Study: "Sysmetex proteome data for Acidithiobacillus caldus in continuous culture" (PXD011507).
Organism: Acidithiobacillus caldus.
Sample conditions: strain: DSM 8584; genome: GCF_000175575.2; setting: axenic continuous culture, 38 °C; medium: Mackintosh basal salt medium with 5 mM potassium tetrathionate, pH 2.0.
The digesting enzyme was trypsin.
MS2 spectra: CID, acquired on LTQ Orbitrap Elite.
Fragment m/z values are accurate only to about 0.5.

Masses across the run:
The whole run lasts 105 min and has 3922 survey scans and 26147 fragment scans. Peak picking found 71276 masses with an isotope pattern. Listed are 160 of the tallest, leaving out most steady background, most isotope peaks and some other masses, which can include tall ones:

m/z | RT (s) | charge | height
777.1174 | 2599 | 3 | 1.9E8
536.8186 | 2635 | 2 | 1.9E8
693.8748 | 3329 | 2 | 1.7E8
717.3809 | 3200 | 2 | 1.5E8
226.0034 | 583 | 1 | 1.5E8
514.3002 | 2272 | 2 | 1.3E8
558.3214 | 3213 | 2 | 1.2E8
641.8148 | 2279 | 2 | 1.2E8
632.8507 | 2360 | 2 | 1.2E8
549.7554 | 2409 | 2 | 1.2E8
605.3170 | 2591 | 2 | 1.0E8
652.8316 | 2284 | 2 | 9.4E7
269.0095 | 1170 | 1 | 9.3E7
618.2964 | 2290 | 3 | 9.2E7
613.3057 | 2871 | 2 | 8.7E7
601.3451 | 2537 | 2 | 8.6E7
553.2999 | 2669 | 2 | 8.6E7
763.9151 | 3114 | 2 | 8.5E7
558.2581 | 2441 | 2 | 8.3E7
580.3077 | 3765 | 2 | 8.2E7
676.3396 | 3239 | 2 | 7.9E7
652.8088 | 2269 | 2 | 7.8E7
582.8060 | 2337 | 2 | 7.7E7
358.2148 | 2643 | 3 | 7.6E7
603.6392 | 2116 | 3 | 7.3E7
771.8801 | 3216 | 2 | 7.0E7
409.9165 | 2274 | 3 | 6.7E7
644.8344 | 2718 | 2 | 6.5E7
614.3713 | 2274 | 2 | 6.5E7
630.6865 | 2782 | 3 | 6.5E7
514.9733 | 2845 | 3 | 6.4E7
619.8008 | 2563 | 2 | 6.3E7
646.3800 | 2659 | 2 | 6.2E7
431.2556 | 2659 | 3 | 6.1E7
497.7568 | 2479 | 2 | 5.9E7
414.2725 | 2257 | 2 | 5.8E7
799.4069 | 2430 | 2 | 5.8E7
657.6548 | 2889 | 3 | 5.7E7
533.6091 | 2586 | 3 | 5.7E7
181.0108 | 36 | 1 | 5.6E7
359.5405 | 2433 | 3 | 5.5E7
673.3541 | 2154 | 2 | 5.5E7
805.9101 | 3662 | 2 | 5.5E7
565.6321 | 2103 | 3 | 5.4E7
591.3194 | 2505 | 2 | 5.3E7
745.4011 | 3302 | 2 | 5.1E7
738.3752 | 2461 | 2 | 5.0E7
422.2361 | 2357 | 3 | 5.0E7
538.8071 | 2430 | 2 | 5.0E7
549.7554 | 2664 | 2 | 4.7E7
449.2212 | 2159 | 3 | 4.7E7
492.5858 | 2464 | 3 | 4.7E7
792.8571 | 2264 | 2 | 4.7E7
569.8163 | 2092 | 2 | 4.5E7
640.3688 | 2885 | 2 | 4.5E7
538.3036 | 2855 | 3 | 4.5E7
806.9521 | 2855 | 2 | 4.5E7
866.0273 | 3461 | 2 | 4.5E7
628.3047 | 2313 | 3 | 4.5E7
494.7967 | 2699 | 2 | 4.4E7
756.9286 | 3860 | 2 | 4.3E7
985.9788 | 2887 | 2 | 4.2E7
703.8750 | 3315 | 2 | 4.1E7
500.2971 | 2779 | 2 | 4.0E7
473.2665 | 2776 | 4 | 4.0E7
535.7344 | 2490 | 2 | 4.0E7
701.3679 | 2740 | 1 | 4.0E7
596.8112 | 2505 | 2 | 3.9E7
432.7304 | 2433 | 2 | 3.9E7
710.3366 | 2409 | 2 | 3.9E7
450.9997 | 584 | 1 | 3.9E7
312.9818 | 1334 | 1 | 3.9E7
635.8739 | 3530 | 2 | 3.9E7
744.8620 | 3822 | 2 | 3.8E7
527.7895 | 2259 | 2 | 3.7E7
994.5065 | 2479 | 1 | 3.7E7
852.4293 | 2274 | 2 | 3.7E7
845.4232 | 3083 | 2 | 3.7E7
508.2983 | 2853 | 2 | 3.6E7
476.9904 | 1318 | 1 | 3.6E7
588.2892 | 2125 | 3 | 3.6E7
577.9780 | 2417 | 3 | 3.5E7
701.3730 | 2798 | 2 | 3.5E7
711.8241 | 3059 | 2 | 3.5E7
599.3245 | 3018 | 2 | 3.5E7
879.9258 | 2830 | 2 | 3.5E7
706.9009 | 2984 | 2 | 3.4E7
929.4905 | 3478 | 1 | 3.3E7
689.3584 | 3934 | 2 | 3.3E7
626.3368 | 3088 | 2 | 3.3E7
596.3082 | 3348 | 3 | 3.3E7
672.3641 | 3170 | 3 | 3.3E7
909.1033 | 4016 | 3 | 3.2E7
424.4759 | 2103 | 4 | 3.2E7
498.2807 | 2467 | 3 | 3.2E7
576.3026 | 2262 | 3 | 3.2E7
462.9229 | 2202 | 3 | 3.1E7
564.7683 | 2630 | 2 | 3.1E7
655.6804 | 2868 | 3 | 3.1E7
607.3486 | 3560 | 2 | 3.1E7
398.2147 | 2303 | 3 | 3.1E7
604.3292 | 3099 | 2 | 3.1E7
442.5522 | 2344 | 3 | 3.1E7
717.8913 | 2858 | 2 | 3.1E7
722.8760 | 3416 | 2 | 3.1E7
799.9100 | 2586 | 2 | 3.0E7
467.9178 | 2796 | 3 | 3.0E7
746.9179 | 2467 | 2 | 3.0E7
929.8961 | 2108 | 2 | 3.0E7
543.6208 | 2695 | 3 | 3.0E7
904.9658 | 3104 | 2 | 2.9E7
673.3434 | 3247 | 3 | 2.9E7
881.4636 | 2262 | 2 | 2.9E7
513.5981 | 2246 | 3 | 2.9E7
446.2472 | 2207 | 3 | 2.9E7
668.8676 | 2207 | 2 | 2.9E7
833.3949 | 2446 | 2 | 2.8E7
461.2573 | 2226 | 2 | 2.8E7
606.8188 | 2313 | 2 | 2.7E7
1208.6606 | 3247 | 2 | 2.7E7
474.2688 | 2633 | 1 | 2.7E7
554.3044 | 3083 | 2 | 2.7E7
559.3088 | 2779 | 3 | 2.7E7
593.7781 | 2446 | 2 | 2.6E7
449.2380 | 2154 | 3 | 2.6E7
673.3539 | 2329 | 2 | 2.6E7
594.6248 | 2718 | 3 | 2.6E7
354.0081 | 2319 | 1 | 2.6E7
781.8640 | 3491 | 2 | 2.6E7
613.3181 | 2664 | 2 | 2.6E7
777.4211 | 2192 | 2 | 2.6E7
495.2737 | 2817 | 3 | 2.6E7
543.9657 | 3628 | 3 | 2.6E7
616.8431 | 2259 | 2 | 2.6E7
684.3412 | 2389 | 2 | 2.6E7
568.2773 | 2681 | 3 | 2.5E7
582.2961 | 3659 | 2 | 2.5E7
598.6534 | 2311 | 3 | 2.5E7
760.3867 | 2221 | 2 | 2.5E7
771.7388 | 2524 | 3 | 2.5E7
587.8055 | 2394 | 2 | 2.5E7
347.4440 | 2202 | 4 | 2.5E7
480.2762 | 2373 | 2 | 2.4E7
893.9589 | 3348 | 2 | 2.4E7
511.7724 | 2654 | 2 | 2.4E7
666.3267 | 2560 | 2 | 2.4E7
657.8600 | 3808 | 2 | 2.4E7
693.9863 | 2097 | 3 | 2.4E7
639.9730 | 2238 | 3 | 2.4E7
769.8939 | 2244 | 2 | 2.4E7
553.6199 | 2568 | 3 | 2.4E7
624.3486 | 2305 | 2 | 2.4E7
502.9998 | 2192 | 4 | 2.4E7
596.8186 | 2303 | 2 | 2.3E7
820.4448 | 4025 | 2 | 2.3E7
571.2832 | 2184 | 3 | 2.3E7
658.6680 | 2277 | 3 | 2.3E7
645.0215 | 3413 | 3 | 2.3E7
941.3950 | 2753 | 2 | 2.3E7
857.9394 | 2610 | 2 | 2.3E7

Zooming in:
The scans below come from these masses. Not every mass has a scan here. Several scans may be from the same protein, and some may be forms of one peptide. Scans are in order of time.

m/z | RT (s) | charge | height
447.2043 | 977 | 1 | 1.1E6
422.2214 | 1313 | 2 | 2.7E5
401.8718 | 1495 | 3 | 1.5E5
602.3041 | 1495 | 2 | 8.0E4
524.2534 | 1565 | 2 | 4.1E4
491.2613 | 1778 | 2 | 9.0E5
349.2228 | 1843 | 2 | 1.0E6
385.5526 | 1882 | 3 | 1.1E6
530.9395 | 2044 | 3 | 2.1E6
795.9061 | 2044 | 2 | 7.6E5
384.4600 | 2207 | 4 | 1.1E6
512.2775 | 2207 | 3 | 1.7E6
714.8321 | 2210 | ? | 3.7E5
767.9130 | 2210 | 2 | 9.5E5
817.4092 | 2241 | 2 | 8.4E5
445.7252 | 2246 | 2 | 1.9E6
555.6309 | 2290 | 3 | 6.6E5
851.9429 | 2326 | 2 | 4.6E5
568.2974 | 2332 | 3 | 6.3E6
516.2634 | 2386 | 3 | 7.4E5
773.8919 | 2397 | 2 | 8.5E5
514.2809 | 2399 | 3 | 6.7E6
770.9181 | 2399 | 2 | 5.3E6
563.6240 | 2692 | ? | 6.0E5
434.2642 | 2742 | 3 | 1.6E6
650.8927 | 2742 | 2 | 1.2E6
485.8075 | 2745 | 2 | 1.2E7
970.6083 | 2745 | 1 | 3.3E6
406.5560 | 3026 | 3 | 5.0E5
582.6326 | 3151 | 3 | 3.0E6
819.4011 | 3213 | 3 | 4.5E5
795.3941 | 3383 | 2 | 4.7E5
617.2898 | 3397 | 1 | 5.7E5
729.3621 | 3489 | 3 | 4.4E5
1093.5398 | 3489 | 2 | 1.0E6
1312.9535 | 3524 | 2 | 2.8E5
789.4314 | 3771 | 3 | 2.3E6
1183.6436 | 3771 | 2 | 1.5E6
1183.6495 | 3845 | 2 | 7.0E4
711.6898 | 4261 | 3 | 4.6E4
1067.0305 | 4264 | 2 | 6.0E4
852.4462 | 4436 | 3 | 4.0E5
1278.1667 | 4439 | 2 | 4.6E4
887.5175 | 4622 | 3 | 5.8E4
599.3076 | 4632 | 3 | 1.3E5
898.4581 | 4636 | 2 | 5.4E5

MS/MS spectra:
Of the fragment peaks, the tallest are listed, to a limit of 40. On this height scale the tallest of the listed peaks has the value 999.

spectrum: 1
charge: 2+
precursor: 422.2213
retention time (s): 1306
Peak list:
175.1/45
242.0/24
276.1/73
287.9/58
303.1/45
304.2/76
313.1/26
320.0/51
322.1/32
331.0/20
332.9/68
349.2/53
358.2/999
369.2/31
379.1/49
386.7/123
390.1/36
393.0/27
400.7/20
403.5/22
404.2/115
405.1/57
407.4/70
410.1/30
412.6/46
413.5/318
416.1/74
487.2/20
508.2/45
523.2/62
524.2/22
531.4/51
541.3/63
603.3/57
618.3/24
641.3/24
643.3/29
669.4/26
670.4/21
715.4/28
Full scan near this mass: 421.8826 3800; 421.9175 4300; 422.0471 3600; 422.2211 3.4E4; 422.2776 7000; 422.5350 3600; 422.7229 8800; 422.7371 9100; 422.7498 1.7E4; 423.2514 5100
What each peak is:
ion	m/z
y1	175.1
y2	303.1
b4	313.1
y6(2+)	358.2
y7(2+)	386.7
b5-18	410.1
precursor-18(2+)	413.5
b6-18	523.2
b6-18 isotope	524.2
b6	541.3
y5	618.3
b7	669.4
y6	715.4
Match: AGPSDLQR
Posterior probability: 98%
Other possibilities: none

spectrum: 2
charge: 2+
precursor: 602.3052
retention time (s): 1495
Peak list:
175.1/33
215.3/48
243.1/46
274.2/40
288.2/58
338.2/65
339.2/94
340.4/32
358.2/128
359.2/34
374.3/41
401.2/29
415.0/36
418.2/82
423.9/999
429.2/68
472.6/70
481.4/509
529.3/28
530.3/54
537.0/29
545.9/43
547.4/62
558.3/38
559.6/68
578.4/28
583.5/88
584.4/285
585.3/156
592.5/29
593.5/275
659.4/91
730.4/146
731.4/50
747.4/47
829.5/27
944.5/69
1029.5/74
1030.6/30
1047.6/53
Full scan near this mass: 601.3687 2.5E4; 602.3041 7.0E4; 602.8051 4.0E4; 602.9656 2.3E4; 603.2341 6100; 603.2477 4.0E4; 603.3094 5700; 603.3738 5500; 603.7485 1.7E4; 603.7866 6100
What each peak is:
ion	m/z
y1	175.1
a2	215.3
b2	243.1
b3	358.2
b3 isotope	359.2
y6(2+)	374.3
y3-17	401.2
y3	418.2
y7(2+)	423.9
a4	429.2
y8(2+)	481.4
y4-18	529.3
y4-17	530.3
y9(2+)	545.9
y4	547.4
precursor-18(2+)	593.5
y5-17	659.4
y6-17	730.4
y6-17 isotope	731.4
y6	747.4
y7-17	829.5
y8-17	944.5
b9	1029.5
b9 isotope	1030.6
Match: LEDVAEESRR
Posterior probability: 99%
Other possibilities: none

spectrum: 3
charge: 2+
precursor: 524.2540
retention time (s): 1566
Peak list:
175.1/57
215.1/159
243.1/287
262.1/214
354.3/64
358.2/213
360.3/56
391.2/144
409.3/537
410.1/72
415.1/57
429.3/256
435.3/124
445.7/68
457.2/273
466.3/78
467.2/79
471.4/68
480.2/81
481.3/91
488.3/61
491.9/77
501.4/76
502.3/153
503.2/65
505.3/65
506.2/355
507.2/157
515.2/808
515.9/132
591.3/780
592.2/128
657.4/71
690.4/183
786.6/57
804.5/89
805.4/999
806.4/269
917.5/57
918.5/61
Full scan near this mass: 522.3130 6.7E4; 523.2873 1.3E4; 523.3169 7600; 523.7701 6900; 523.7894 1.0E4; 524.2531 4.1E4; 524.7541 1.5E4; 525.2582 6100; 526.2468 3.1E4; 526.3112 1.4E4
Relative to scan 2, the neutral mass is about 156.10 Da lighter. Recurring here: that scan's b2, b3 and y1. Shifted by that mass: scan 2's y3 to 262.1 (y2 here), y4 to 391.2 (y3 here), y6 to 591.3 (y5 here).
What each peak is:
ion	m/z
y1	175.1
a2	215.1
b2	243.1
y2	262.1
b3	358.2
y3	391.2
a4	429.3
b4	457.2
y4-18	502.3
precursor-18(2+)	515.2
y5	591.3
y5 isotope	592.2
b6	657.4
y6	690.4
y7	805.4
y7 isotope	806.4
y8-17	917.5
Match: LEDVAEESR
Posterior probability: 99%
Other possibilities: none

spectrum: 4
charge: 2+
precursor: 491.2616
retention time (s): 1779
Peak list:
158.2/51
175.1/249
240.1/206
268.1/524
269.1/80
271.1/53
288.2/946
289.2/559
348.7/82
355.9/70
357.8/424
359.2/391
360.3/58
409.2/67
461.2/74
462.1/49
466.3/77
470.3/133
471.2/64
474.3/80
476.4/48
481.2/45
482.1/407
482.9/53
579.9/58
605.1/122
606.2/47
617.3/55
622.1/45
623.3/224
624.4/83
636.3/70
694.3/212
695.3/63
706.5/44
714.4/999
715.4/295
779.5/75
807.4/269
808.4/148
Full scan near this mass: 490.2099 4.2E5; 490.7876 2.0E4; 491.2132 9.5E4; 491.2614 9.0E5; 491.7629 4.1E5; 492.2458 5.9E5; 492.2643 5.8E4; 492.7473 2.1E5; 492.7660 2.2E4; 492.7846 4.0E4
What each peak is:
ion	m/z
y1	175.1
a2	240.1
b2	268.1
y2-17	271.1
y2	288.2
y6-18(2+)	348.7
y6(2+)	357.8
y3	359.2
y3 isotope	360.3
a4	466.3
y4-18	470.3
precursor-18(2+)	482.1
y5	617.3
b5	623.3
b5 isotope	624.4
b6	694.3
b6 isotope	695.3
y6	714.4
y6 isotope	715.4
a7	779.5
b7	807.4
b7 isotope	808.4
Match: [Gln->pyro-Glu]-QRPEEALR
Posterior probability: 99%
Other possibilities: none

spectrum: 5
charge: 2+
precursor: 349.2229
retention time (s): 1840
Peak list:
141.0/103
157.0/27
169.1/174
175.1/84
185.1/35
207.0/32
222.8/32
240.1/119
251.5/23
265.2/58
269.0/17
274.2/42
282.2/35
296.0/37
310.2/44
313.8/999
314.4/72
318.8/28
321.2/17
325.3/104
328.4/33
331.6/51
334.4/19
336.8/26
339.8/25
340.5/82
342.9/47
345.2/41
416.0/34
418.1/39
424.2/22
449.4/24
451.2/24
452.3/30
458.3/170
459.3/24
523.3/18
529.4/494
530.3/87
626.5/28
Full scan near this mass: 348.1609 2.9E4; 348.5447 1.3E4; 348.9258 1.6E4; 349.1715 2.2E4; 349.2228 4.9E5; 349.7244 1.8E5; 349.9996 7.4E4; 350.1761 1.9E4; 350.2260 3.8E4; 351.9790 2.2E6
What each peak is:
ion	m/z
a2	141.0
b2	169.1
y1	175.1
b3	240.1
y5(2+)	265.2
y2	274.2
y6(2+)	313.8
a4	325.3
precursor-18(2+)	340.5
y3	345.2
b5	424.2
y4	458.3
y4 isotope	459.3
b6	523.3
y5	529.4
y5 isotope	530.3
y6	626.5
Match: APAIAVR
Posterior probability: 99%
Other possibilities: none

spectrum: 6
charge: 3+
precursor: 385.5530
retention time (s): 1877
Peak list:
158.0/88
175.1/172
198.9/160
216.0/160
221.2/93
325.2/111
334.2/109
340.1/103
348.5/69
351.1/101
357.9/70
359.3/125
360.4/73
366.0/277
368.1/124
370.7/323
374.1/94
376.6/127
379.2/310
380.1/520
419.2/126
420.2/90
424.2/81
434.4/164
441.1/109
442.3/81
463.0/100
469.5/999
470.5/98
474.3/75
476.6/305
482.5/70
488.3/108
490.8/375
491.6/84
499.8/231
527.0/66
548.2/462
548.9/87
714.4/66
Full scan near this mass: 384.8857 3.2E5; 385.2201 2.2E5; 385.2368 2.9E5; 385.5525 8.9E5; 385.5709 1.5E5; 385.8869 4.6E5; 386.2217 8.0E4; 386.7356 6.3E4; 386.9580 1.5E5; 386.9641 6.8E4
Relative to scan 4, this peptide measures about 173.13 Da heavier. Recurring here: that scan's y1, y3, y6 and y6(2+). Moved by the same mass: scan 4's b2 to 441.1 (b3 here).
What each peak is:
ion	m/z
y1-17	158.0
y1	175.1
b3(2+)	221.2
b5-18(2+)	325.2
b5(2+)	334.2
y6-18(2+)	348.5
y6(2+)	357.9
y3	359.3
b3-17	424.2
b7(2+)	434.4
b3	441.1
y4	488.3
b8(2+)	490.8
y8(2+)	499.8
y6	714.4
Match: RQRPEEALR
Posterior probability: 99%
Other possibilities: none

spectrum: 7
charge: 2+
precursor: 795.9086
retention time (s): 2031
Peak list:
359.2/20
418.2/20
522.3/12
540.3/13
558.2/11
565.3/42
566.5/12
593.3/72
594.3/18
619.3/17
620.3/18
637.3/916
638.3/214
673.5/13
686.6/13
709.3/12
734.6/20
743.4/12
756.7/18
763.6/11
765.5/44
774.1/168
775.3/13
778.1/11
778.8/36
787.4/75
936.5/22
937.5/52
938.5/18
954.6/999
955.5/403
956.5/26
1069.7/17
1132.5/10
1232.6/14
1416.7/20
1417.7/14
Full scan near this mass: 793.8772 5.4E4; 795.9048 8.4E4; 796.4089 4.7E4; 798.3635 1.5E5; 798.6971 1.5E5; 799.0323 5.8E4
What each peak is:
ion	m/z
b3	359.2
b4	522.3
b5-18	619.3
b5-17	620.3
b5	637.3
b5 isotope	638.3
y10-18	936.5
y10-17	937.5
y10-17 isotope	938.5
y10	954.6
y10 isotope	955.5
b11	1132.5
b14	1416.7
b14 isotope	1417.7
Match: TTRYDPGGNGINVAR
Posterior probability: 99%
Other possibilities: none

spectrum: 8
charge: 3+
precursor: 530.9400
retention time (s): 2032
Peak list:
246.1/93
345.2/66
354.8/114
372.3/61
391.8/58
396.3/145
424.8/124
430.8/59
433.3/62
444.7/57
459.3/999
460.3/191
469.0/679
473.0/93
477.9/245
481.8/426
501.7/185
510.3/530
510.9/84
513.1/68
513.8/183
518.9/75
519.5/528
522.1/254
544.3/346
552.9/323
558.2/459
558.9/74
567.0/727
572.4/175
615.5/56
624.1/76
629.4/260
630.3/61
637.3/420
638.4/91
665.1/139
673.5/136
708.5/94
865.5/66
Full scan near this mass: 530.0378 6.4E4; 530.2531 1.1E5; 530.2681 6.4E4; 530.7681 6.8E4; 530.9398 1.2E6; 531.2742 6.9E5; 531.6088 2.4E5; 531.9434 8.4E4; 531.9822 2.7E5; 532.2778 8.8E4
What each peak is:
ion	m/z
y2	246.1
y3	345.2
y7(2+)	372.3
y8-18(2+)	391.8
b7(2+)	396.3
b8(2+)	424.8
y4	459.3
y4 isotope	460.3
y10(2+)	477.9
b9(2+)	481.8
b10(2+)	510.3
b11(2+)	567.0
y5	572.4
b12(2+)	624.1
y6	629.4
y6 isotope	630.3
b5	637.3
b5 isotope	638.4
b13(2+)	673.5
Match: TTRYDPGGNGINVAR
Posterior probability: 99%
Other possibilities: none

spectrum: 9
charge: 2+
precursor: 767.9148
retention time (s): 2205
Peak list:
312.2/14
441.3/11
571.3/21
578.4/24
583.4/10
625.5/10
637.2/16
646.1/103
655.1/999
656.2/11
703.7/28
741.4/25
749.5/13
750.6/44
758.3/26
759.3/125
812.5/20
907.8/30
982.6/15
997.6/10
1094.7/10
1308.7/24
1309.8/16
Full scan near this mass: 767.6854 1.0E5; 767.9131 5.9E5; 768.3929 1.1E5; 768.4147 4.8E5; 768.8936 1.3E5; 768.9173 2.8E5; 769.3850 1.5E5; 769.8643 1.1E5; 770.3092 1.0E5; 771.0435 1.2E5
What each peak is:
ion	m/z
y2	312.2
y3	441.3
y4	578.4
y12-18(2+)	646.1
y12(2+)	655.1
y5	741.4
y6	812.5
b11	1094.7
y12	1308.7
y12 isotope	1309.8
Match: LIPAGTGLAYHEHR
Posterior probability: 99%
Other possibilities: none

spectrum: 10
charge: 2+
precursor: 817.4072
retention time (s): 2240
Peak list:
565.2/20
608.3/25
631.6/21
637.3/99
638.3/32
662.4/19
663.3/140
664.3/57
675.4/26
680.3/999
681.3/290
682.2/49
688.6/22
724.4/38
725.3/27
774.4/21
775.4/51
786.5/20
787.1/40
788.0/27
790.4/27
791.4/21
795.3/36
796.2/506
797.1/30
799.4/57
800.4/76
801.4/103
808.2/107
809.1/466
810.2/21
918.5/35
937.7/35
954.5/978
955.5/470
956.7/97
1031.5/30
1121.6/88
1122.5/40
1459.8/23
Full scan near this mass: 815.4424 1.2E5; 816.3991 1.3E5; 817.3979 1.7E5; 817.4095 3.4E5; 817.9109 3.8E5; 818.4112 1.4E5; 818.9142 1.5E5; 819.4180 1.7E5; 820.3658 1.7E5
What each peak is:
ion	m/z
b4	565.2
b5-18	662.4
b5-17	663.3
b5-17 isotope	664.3
b5	680.3
b5 isotope	681.3
y8	800.4
precursor-18(2+)	808.2
y10	954.5
y10 isotope	955.5
b14	1459.8
Match: [Carbamyl]-TTRYDPGGNGINVAR
Posterior probability: 35%
Other possibilities: none

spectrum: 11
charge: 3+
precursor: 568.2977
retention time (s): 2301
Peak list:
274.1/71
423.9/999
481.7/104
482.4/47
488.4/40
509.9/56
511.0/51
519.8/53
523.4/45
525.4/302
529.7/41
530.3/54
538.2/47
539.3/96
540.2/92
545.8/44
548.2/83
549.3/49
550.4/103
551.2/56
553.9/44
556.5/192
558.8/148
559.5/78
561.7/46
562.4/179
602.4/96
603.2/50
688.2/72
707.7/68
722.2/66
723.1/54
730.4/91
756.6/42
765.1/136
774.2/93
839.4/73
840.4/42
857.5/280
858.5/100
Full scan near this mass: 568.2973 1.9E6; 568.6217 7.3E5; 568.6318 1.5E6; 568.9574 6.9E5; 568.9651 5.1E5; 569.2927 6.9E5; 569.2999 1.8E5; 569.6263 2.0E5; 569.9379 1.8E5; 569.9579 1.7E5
Relative to scan 2, the neutral mass is about 499.28 Da heavier. Recurring here: that scan's y7(2+) and y9(2+). Shifted by that mass: scan 2's b3 to 857.5 (b7 here).
What each peak is:
ion	m/z
y7(2+)	423.9
y8(2+) or y12-18(3+)	481.7
y13(3+)	525.4
y4-17	530.3
y9(2+)	545.8
precursor-18(3+)	562.4
y10(2+)	602.4
y6-17	730.4
b13(2+)	765.1
b7-18	839.4
b7	857.5
b7 isotope	858.5
Match: ELTRLEDVAEESRR
Posterior probability: 99%
Other possibilities: none

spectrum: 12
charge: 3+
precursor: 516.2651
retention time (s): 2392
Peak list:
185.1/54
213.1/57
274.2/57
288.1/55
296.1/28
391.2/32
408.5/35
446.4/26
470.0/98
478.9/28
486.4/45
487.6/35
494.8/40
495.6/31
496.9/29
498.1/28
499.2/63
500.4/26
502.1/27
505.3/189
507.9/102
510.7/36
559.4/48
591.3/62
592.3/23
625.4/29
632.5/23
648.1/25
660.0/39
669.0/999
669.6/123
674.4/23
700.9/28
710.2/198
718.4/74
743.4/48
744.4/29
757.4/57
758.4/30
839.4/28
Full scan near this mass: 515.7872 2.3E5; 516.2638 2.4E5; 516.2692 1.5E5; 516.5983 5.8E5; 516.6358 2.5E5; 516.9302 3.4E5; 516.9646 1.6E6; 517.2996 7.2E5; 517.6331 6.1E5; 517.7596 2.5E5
What each peak is:
ion	m/z
y3	391.2
b8-18(2+)	470.0
b8(2+)	478.9
b9-18(2+)	505.3
y5	591.3
y5 isotope	592.3
b7-18	839.4
Match: ELTRLEDVAEESR
Posterior probability: 90%
Other possibilities: none

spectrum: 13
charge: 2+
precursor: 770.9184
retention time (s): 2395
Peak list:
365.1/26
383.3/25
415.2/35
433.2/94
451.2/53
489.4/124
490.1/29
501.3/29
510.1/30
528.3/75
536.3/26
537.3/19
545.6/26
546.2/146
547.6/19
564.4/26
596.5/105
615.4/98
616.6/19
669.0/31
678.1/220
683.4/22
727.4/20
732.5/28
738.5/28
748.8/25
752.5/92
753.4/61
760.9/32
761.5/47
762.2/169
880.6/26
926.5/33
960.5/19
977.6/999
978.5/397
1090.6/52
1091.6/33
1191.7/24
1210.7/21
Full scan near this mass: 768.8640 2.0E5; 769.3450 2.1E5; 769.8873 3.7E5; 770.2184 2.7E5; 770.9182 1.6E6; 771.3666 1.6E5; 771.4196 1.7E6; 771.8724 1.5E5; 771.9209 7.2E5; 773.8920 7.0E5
What each peak is:
ion	m/z
b4-18	433.2
b4	451.2
y9(2+)	489.4
a5	536.3
b5-18 or y10(2+)	546.2
b5	564.4
y11(2+)	596.5
y6	615.4
y6 isotope	616.6
y12(2+)	678.1
y7	752.5
a7	761.5
precursor-18(2+)	762.2
y8	880.6
b8	926.5
y9-17	960.5
y9	977.6
y9 isotope	978.5
y10	1090.6
y10 isotope	1091.6
y11	1191.7
b11	1210.7
Match: SVYTLPQHGNIVGR
Posterior probability: 99%
Other possibilities: none

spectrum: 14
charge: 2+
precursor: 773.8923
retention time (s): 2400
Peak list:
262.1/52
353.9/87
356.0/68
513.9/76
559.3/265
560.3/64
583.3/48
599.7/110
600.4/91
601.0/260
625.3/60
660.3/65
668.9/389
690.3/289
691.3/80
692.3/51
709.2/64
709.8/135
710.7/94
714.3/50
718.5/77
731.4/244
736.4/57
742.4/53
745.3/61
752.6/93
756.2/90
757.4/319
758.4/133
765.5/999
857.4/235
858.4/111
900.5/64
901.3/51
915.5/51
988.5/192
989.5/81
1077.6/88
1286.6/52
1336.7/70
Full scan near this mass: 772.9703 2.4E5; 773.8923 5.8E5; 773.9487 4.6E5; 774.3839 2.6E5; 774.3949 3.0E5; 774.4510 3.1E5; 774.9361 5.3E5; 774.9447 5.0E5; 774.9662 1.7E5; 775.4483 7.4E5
Compared with scan 3, the neutral mass is about 499.28 Da heavier. Shared peaks include scan 3's y2 and y6. Shifted by that mass: that scan's b2 to 742.4 (b6 here), b3 to 857.4 (b7 here).
What each peak is:
ion	m/z
y2	262.1
y6	690.3
y6 isotope	691.3
y12(2+)	709.8
a6	714.3
b6	742.4
b7	857.4
b7 isotope	858.4
y11-18	1286.6
Match: ELTRLEDVAEESR
Posterior probability: 90%
Other possibilities: none

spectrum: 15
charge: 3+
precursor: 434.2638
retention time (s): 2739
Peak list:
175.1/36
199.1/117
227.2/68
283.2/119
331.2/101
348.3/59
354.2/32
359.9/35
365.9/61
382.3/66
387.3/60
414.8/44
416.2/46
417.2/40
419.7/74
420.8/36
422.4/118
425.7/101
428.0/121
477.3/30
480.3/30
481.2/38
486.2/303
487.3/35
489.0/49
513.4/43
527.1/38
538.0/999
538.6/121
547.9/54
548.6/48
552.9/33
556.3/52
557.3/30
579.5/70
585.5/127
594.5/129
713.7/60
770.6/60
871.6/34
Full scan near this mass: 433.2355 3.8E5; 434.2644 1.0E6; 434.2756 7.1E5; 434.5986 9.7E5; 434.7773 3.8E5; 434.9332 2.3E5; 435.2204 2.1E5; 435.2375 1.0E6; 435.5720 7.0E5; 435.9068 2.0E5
What each peak is:
ion	m/z
y1	175.1
a2	199.1
b2	227.2
y3	331.2
b4-17	481.2
b8(2+)	486.2
y9(2+)	538.0
y10-18(2+)	585.5
y10(2+)	594.5
b7	871.6
Match: LIDRPYLVGVR
Posterior probability: 99%
Other possibilities: none

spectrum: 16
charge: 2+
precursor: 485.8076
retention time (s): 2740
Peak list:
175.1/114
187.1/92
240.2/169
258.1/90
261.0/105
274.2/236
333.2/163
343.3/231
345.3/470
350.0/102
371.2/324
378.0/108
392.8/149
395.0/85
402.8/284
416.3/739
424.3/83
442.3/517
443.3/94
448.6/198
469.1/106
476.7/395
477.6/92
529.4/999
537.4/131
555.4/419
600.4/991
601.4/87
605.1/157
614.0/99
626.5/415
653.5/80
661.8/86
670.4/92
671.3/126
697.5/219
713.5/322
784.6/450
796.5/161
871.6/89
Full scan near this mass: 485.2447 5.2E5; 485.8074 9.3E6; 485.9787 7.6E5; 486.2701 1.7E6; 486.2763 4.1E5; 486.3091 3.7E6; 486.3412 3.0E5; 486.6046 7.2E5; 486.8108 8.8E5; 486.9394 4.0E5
What each peak is:
ion	m/z
y1	175.1
b2	187.1
b3-18	240.2
b3	258.1
y2	274.2
a4	343.3
y3	345.3
b4	371.2
y8(2+)	392.8
y4	416.3
b5-18	424.3
b5	442.3
b5 isotope	443.3
precursor-18(2+)	476.7
y5	529.4
b6-18	537.4
b6	555.4
y6	600.4
y6 isotope	601.4
b7	626.5
b8	697.5
y7	713.5
y8	784.6
b9	796.5
y9	871.6
Match: VSALALAAVR
Posterior probability: 99%
Other possibilities: none

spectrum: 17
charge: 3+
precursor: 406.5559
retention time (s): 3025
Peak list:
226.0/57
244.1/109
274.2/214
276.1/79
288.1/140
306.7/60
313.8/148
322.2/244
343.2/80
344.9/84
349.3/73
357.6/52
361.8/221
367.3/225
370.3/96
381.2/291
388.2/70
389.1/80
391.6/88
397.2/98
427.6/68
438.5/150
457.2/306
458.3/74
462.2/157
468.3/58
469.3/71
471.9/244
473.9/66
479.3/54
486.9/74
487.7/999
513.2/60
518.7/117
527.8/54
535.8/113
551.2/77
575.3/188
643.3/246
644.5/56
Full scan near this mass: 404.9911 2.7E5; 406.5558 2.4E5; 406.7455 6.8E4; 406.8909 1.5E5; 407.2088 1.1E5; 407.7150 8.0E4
What each peak is:
ion	m/z
y2	244.1
b2	276.1
b5(2+)	288.1
y5(2+)	322.2
y3	343.2
b6(2+)	381.2
b3-18	389.1
b7(2+)	438.5
y4	457.2
y4 isotope	458.3
y8(2+)	471.9
b8(2+)	487.7
y9(2+)	535.8
b5	575.3
y5	643.3
y5 isotope	644.5
Match: FKMPAWNVPK
Posterior probability: 99%
Other possibilities: none

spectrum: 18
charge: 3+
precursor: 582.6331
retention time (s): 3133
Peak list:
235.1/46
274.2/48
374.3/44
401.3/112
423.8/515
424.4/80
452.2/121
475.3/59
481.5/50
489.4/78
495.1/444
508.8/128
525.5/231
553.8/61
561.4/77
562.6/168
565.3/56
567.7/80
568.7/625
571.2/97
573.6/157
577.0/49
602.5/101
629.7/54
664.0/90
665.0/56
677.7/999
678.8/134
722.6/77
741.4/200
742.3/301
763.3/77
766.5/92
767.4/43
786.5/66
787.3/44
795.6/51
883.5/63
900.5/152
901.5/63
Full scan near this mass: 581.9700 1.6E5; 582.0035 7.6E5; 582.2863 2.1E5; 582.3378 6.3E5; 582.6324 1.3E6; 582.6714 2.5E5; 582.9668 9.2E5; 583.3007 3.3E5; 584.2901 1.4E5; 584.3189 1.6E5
Against scan 11, this peptide measures about 43.01 Da heavier. Shared peaks include scan 11's y7(2+), y10(2+) and y13(3+). Shifted by that mass, divided by the ion's charge: scan 11's b7 to 900.5, b13(2+) to 786.5.
What each peak is:
ion	m/z
y4(2+)	274.2
y6(2+)	374.3
y3-17	401.3
y7(2+)	423.8
y8(2+)	481.5
y13(3+)	525.5
y10(2+)	602.5
b13(2+)	786.5
b7-17	883.5
b7	900.5
b7 isotope	901.5
Match: [Carbamyl]-ELTRLEDVAEESRR
Posterior probability: 85%
Other possibilities: none

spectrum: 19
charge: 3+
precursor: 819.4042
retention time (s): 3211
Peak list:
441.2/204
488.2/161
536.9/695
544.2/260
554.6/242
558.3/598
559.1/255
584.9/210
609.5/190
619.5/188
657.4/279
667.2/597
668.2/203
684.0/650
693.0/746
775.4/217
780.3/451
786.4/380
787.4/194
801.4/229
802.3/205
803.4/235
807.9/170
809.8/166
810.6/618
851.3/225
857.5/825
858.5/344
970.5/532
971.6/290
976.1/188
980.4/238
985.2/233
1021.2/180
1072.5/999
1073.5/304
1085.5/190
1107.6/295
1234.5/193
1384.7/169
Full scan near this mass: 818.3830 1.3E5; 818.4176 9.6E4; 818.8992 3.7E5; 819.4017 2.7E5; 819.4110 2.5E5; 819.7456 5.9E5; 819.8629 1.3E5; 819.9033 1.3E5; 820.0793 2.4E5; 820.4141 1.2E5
What each peak is:
ion	m/z
b4	441.2
y4	488.2
y10(2+)	536.9
b11(2+)	584.9
b12-18(2+)	619.5
b13-18(2+)	684.0
b13(2+)	693.0
y7	775.4
b19-18(2+)	976.1
b19(2+)	985.2
y10	1072.5
y10 isotope	1073.5
b13	1384.7
Match: NRGLPIMAEGESEPAESTVAELR
Posterior probability: 90%
Other possibilities: none

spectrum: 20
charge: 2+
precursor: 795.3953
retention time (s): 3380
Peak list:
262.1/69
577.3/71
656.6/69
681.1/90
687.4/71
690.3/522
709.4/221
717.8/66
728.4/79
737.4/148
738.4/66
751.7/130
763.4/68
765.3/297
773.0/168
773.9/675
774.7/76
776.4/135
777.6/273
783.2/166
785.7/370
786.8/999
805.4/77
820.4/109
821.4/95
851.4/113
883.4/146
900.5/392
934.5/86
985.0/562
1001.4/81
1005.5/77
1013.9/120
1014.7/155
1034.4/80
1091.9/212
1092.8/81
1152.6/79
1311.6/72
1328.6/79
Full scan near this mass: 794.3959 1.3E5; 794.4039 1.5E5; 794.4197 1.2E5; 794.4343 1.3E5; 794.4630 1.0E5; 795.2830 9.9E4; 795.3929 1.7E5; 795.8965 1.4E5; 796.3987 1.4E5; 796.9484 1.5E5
What each peak is:
ion	m/z
y2	262.1
b5	656.6
y6	690.3
y12(2+)	709.4
precursor-18(2+)	786.8
y7	805.4
b7-17	883.4
b7	900.5
y8	934.5
b11-17	1311.6
b11	1328.6
Match: [Carbamyl]-ELTRLEDVAEESR
Posterior probability: 35%
Other possibilities: none

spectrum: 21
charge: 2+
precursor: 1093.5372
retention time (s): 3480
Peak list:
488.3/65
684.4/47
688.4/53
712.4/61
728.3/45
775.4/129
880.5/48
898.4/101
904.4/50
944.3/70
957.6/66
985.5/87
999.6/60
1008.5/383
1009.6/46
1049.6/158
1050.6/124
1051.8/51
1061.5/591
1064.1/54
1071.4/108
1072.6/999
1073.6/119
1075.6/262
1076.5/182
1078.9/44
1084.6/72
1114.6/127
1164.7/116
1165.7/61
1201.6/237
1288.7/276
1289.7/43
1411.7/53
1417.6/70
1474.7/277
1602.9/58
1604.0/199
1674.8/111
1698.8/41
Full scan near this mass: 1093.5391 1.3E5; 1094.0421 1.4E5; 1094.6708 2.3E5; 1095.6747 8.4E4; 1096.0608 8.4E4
Against scan 19, the neutral mass is about 270.13 Da lighter. Shared peaks include that scan's y4, y7 and y10. Shifted by that mass: scan 19's b13 to 1114.6 (b11 here).
What each peak is:
ion	m/z
y4	488.3
a7	684.4
y6	688.4
b7	712.4
y7	775.4
b9-18	880.5
b9	898.4
y8	904.4
b10	985.5
y19-18(2+)	999.6
y19(2+)	1008.5
y10	1072.6
y10 isotope	1073.6
precursor-18(2+)	1084.6
b11	1114.6
y11	1201.6
y12	1288.7
y12 isotope	1289.7
b14	1411.7
y13	1417.6
y14	1474.7
y16	1674.8
b17	1698.8
Match: GLPIMAEGESEPAESTVAELR
Posterior probability: 99%
Other possibilities: none

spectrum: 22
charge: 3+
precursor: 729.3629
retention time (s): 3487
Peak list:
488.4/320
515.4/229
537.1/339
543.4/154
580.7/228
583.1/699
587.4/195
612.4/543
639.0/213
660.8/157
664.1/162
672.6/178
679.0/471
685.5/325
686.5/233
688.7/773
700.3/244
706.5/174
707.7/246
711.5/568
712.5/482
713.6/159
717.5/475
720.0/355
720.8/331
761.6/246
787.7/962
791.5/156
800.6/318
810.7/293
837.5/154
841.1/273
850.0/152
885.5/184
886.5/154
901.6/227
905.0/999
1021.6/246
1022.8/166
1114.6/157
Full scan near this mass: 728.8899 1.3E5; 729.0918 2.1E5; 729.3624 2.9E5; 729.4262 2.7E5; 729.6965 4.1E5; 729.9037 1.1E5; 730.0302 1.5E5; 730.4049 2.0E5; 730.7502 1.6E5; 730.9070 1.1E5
The same neutral mass as scan 21, in a different charge state and at about the same time. Recurring here: scan 21's b11, y4 and y6.
What each peak is:
ion	m/z
y4	488.4
y10(2+)	537.1
y5	587.4
y6	688.7
b14(2+)	706.5
b16-18(2+)	791.5
b16(2+)	800.6
b17-18(2+)	841.1
b17(2+)	850.0
b18(2+)	885.5
b11	1114.6
Match: GLPIMAEGESEPAESTVAELR
Posterior probability: 90%
Other possibilities: none

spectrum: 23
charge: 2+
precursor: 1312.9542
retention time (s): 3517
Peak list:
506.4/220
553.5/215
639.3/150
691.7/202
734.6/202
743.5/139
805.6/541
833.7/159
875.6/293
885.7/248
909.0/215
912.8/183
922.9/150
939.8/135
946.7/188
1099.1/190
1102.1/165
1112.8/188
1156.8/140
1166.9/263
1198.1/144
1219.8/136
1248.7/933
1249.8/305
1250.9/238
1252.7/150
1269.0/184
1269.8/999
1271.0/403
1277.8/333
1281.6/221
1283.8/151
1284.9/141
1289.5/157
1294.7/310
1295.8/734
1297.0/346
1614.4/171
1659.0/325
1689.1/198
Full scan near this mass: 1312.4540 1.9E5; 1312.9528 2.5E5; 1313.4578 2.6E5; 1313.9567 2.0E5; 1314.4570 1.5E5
What each peak is: none made
Match: unidentified

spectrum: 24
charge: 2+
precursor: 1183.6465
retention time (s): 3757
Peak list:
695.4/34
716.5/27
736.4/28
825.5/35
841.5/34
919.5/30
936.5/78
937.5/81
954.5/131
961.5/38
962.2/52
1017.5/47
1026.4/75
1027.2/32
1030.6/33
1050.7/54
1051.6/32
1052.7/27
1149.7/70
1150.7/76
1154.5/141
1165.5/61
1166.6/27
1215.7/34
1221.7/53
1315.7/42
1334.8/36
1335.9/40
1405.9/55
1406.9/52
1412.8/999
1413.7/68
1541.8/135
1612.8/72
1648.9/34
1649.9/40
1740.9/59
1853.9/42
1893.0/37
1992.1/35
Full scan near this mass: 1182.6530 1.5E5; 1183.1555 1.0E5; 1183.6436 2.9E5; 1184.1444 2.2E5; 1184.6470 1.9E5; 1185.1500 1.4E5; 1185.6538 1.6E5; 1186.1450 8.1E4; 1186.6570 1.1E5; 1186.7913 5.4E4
What each peak is:
ion	m/z
b7-18	736.4
b8	825.5
b9-18	936.5
b9-17	937.5
b9	954.5
b10	1051.6
b10 isotope	1052.7
y12	1315.7
y13	1412.8
y13 isotope	1413.7
y14	1541.8
y15	1612.8
b15-18	1649.9
y16	1740.9
y17	1853.9
Match: INATILQAEPPVQYEVTGIGPR
Posterior probability: 90%
Other possibilities: none

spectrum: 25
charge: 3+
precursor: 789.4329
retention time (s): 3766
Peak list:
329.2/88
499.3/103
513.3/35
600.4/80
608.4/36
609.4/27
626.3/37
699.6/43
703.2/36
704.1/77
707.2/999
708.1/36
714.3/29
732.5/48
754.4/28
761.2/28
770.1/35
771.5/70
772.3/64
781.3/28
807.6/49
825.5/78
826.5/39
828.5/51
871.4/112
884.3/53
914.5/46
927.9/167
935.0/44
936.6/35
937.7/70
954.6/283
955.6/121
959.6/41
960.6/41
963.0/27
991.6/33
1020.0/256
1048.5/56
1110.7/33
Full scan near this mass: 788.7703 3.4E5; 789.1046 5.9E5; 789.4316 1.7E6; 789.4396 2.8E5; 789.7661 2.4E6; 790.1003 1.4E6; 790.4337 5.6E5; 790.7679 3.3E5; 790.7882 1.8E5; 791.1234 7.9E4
What each peak is:
ion	m/z
y3	329.2
y5	499.3
b5	513.3
y6	600.4
b6-18	608.4
b6	626.3
y7	699.6
y13(2+)	707.2
b7	754.4
b14(2+)	770.1
y14(2+)	771.5
b8	825.5
b8 isotope	826.5
y8	828.5
y16(2+)	871.4
y17(2+)	927.9
b9-18	936.6
b9	954.6
b9 isotope	955.6
b18(2+)	963.0
y9	991.6
b19(2+)	1020.0
Match: INATILQAEPPVQYEVTGIGPR
Posterior probability: 99%
Other possibilities: none

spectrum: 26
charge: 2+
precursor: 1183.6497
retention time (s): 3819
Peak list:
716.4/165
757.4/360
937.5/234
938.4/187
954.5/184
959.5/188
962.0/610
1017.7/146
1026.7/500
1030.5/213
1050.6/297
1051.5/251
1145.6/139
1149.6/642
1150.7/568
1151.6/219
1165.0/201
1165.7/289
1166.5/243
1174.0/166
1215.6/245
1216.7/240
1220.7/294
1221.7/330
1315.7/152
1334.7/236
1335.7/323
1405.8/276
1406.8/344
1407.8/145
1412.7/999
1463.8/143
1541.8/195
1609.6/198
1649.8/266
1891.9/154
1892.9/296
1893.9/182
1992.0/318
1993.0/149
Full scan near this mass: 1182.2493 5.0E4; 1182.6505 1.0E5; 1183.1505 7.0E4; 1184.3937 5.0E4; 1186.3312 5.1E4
The same precursor as scan 24. Recurring here: that scan's b9, y12, y13 and y14.
What each peak is:
ion	m/z
b9-17	937.5
b9	954.5
y12	1315.7
y13	1412.7
y14	1541.8
b15-18	1649.8
Match: INATILQAEPPVQYEVTGIGPR
Posterior probability: 60%
Other possibilities: none

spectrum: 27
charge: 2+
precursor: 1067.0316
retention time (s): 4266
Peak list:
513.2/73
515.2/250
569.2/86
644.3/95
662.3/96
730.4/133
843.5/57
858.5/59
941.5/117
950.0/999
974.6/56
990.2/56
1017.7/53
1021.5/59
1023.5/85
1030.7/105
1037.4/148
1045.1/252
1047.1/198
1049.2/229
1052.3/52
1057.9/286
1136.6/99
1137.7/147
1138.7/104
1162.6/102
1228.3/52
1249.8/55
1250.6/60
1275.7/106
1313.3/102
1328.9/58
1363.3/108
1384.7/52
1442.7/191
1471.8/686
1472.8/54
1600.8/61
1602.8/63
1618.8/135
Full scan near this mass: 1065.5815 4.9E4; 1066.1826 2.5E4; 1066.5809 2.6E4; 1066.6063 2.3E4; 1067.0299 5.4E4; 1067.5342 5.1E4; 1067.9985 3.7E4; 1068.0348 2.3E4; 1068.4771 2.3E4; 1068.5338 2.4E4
What each peak is:
ion	m/z
b5-18	513.2
y4	515.2
b6-18	644.3
b6	662.3
y6	730.4
y7	843.5
b8	858.5
y17(2+)	950.0
y8	974.6
y18(2+)	1023.5
precursor-18(2+)	1057.9
y10	1162.6
y11	1275.7
y13	1471.8
b15-18	1600.8
y14	1602.8
b15	1618.8
Match: SFPQAMPVLTSMLSQPENR
Posterior probability: 99%
Other possibilities: none

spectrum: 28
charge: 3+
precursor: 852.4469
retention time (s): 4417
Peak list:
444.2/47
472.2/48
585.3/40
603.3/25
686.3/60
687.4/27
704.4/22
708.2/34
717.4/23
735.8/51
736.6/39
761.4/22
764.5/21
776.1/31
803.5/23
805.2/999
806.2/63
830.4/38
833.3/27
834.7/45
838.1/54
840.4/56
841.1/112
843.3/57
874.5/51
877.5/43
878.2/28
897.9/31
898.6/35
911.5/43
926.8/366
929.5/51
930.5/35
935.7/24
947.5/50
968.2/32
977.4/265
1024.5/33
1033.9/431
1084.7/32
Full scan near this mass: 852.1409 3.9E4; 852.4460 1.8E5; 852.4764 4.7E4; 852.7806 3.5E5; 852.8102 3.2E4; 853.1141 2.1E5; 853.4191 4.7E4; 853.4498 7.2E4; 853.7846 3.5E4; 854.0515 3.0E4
What each peak is:
ion	m/z
b6-18	585.3
b6	603.3
b7	704.4
b8	761.4
y6	764.5
y14(2+)	805.2
b9-18	830.4
y7	877.5
y17(2+)	926.8
b10-18	929.5
b10-18 isotope	930.5
b10	947.5
y18(2+)	977.4
y19(2+)	1033.9
Match: EGFGVLTGSVPPGVDEHIYAELLR
Posterior probability: 90%
Other possibilities: none

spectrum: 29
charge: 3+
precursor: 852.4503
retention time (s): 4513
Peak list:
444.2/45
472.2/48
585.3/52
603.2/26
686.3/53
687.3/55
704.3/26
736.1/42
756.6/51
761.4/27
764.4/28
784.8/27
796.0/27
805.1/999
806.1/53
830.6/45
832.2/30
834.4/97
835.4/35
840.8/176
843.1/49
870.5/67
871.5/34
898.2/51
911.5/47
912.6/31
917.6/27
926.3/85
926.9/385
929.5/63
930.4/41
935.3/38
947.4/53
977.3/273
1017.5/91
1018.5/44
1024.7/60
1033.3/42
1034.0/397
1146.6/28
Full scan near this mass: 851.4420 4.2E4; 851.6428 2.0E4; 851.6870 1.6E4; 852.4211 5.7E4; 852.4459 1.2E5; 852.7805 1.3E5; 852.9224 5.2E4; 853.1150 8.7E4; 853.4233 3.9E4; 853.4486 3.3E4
Same precursor as scan 28, but 2 min later. Shared peaks include scan 28's b7, b8, b10, y6, y14(2+), y17(2+), y18(2+) and y19(2+).
What each peak is:
ion	m/z
b6-18	585.3
b6	603.2
b7-18	686.3
b7	704.3
y13(2+)	756.6
b8	761.4
y6	764.4
y14(2+)	805.1
y16(2+)	898.2
y17(2+)	926.9
b10-18	929.5
b10-18 isotope	930.4
b10	947.4
y18(2+)	977.3
y19(2+)	1034.0
Match: EGFGVLTGSVPPGVDEHIYAELLR
Posterior probability: 90%
Other possibilities: none

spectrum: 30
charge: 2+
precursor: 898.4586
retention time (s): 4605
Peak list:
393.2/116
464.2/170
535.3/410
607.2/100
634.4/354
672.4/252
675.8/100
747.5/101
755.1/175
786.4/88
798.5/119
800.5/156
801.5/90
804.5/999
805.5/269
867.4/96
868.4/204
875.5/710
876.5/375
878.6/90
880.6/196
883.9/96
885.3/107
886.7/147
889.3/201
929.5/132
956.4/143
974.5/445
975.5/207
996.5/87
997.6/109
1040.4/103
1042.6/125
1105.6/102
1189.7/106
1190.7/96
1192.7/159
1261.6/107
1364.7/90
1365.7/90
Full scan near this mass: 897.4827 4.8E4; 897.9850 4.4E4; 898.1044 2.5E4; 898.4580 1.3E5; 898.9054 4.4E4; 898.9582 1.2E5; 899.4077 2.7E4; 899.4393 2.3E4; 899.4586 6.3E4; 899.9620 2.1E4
What each peak is:
ion	m/z
y3	393.2
y4	464.2
y5	535.3
y6	634.4
y7	747.5
y16(2+)	755.1
y8	804.5
y8 isotope	805.5
y9	875.5
y9 isotope	876.5
precursor-18(2+)	889.3
y10	974.5
y10 isotope	975.5
y11	1105.6
y12	1192.7
b14	1261.6
y14	1364.7
y14 isotope	1365.7
Match: STVGSGDSMVAGLVAAFAR
Posterior probability: 99%
Other possibilities: none

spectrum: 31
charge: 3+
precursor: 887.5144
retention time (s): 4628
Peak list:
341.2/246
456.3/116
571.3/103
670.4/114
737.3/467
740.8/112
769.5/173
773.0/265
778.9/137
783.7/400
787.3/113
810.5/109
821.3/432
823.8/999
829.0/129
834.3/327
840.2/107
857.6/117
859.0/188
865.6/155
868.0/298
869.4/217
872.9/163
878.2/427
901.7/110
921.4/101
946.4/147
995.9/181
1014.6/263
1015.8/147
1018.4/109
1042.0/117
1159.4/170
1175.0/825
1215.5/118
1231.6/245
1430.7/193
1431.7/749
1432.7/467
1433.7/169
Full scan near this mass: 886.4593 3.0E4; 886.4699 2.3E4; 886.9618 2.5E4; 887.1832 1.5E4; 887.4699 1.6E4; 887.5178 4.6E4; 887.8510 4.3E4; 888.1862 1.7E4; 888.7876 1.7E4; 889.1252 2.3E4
What each peak is:
ion	m/z
y4	456.3
y5	571.3
y6	670.4
y7	769.5
y21(3+)	783.7
b14(2+)	810.5
y22(3+)	821.3
y15(2+)	823.8
y8-17	865.6
b8	901.7
y9-18	921.4
b17(2+)	946.4
b18(2+)	995.9
b9	1014.6
y18(2+)	1018.4
b21(2+)	1159.4
y21(2+)	1175.0
y22(2+)	1231.6
Match: VVIPSEYILPPKPWTGIVVDIPAR at M+1
Posterior probability: 99%
Other possibilities: none

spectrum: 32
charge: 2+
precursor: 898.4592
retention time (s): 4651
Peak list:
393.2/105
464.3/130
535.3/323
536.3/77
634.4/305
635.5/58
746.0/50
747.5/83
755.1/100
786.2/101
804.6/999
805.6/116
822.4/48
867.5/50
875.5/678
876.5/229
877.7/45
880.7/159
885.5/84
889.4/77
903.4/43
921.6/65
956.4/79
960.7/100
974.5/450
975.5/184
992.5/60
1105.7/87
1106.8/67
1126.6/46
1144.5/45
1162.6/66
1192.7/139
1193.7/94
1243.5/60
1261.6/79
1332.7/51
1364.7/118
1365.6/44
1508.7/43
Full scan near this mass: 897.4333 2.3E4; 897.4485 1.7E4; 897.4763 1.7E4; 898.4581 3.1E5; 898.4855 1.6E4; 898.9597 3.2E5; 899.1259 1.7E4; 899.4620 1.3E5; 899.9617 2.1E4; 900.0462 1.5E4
Same precursor as scan 30. The peaks in common include that scan's y6, y7, y9, y10, y11, y12, y14 and y16(2+).
What each peak is:
ion	m/z
y3	393.2
y4	464.3
y5	535.3
y5 isotope	536.3
y6	634.4
y6 isotope	635.5
y16-18(2+)	746.0
y7	747.5
y16(2+)	755.1
y8 or y17(2+)	804.6
b9	822.4
y9	875.5
y9 isotope	876.5
precursor-18(2+)	889.4
b10-18	903.4
b10	921.6
y10	974.5
y10 isotope	975.5
b11	992.5
y11	1105.7
y11 isotope	1106.8
b13-18	1144.5
b13	1162.6
y12	1192.7
y12 isotope	1193.7
b14-18	1243.5
b14	1261.6
b15	1332.7
y14	1364.7
y14 isotope	1365.6
y16	1508.7
Match: STVGSGDSMVAGLVAAFAR
Posterior probability: 99%
Other possibilities: none

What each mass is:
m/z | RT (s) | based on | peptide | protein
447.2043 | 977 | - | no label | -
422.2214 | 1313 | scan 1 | AGPSDLQR | L,D-TPase catalytic domain-containing protein (A0A1E7YRL0)
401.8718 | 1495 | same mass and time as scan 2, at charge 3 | LEDVAEESRR | Phosphofructokinase (A0A1E7YS94)
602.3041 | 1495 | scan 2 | LEDVAEESRR | Phosphofructokinase (A0A1E7YS94)
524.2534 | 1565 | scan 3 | LEDVAEESR | Phosphofructokinase (A0A1E7YS94)
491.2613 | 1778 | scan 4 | [Gln->pyro-Glu]-QRPEEALR | Phosphofructokinase (A0A1E7YS94)
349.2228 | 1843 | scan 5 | APAIAVR | Phosphofructokinase (A0A1E7YS94)
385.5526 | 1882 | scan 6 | RQRPEEALR | Phosphofructokinase (A0A1E7YS94)
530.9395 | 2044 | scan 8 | TTRYDPGGNGINVAR | Phosphofructokinase (A0A1E7YS94)
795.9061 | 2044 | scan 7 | TTRYDPGGNGINVAR | Phosphofructokinase (A0A1E7YS94)
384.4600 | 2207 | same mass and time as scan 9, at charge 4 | LIPAGTGLAYHEHR | rpoC
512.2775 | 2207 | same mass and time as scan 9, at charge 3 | LIPAGTGLAYHEHR | rpoC
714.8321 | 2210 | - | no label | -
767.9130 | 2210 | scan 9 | LIPAGTGLAYHEHR | rpoC
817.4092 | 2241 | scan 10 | [Carbamyl]-TTRYDPGGNGINVAR (only a guess) | Phosphofructokinase (A0A1E7YS94), if the peptide is right
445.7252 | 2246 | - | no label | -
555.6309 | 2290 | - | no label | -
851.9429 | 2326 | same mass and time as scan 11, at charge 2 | ELTRLEDVAEESRR | Phosphofructokinase (A0A1E7YS94)
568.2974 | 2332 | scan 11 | ELTRLEDVAEESRR | Phosphofructokinase (A0A1E7YS94)
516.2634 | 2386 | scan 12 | ELTRLEDVAEESR | Phosphofructokinase (A0A1E7YS94)
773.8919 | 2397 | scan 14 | ELTRLEDVAEESR | Phosphofructokinase (A0A1E7YS94)
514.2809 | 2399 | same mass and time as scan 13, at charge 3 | SVYTLPQHGNIVGR | L,D-TPase catalytic domain-containing protein (A0A1E7YRL0)
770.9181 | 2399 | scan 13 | SVYTLPQHGNIVGR | L,D-TPase catalytic domain-containing protein (A0A1E7YRL0)
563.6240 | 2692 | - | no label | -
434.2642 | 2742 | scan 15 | LIDRPYLVGVR | L,D-TPase catalytic domain-containing protein (A0A1E7YRL0)
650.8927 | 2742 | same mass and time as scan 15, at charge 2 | LIDRPYLVGVR | L,D-TPase catalytic domain-containing protein (A0A1E7YRL0)
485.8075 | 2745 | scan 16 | VSALALAAVR | Phosphofructokinase (A0A1E7YS94)
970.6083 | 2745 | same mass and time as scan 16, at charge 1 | VSALALAAVR | Phosphofructokinase (A0A1E7YS94)
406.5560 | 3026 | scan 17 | FKMPAWNVPK | L,D-TPase catalytic domain-containing protein (A0A1E7YRL0)
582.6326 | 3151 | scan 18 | [Carbamyl]-ELTRLEDVAEESRR | Phosphofructokinase (A0A1E7YS94)
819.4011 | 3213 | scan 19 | NRGLPIMAEGESEPAESTVAELR | rpoC
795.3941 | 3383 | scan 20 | [Carbamyl]-ELTRLEDVAEESR (only a guess) | Phosphofructokinase (A0A1E7YS94), if the peptide is right
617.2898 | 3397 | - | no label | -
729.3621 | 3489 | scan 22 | GLPIMAEGESEPAESTVAELR | rpoC
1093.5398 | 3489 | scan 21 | GLPIMAEGESEPAESTVAELR | rpoC
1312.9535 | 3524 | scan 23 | no label | -
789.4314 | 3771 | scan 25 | INATILQAEPPVQYEVTGIGPR | Phosphofructokinase (A0A1E7YS94)
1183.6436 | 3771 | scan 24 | INATILQAEPPVQYEVTGIGPR | Phosphofructokinase (A0A1E7YS94)
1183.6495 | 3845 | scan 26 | INATILQAEPPVQYEVTGIGPR (uncertain) | Phosphofructokinase (A0A1E7YS94), if the peptide is right
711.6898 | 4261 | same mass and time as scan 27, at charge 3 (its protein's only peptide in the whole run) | SFPQAMPVLTSMLSQPENR | Acyltransferase 3 domain-containing protein (A0A1E7YS82) (rests on one peptide)
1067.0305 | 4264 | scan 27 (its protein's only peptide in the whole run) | SFPQAMPVLTSMLSQPENR | Acyltransferase 3 domain-containing protein (A0A1E7YS82) (rests on one peptide)
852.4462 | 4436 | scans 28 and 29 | EGFGVLTGSVPPGVDEHIYAELLR | Phosphofructokinase (A0A1E7YS94)
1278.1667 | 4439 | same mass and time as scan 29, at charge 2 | EGFGVLTGSVPPGVDEHIYAELLR | Phosphofructokinase (A0A1E7YS94)
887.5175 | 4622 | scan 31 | VVIPSEYILPPKPWTGIVVDIPAR at M+1 | L,D-TPase catalytic domain-containing protein (A0A1E7YRL0)
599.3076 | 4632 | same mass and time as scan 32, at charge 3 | STVGSGDSMVAGLVAAFAR | Phosphofructokinase (A0A1E7YS94)
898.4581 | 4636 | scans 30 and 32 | STVGSGDSMVAGLVAAFAR | Phosphofructokinase (A0A1E7YS94)

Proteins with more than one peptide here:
- Scans 1, 13, 15, 17 and 31: 5 peptides of L,D-TPase catalytic domain-containing protein (BAE30_16285, A0A1E7YRL0). These scans cover residues 25-38, 82-105, 142-151, 231-241 and 259-266 of its 362 residues.
- Scans 2, 3, 4, 5, 6, 7, 8, 11, 12, 14, 16, 18, 24, 25, 28, 29, 30 and 32: 12 peptides of Phosphofructokinase (BAE30_14310, A0A1E7YS94). These scans cover residues 42-56, 101-132, 141-164, 207-220 and 251-285 of its 322 residues. Scans 10, 20 and 26 may belong here too.
- Scans 9, 19, 21 and 22: 3 peptides of DNA-directed RNA polymerase subunit beta' (rpoC, A0A1E7YXM4). These scans cover residues 1343-1356 and 1360-1382 of its 1382 residues.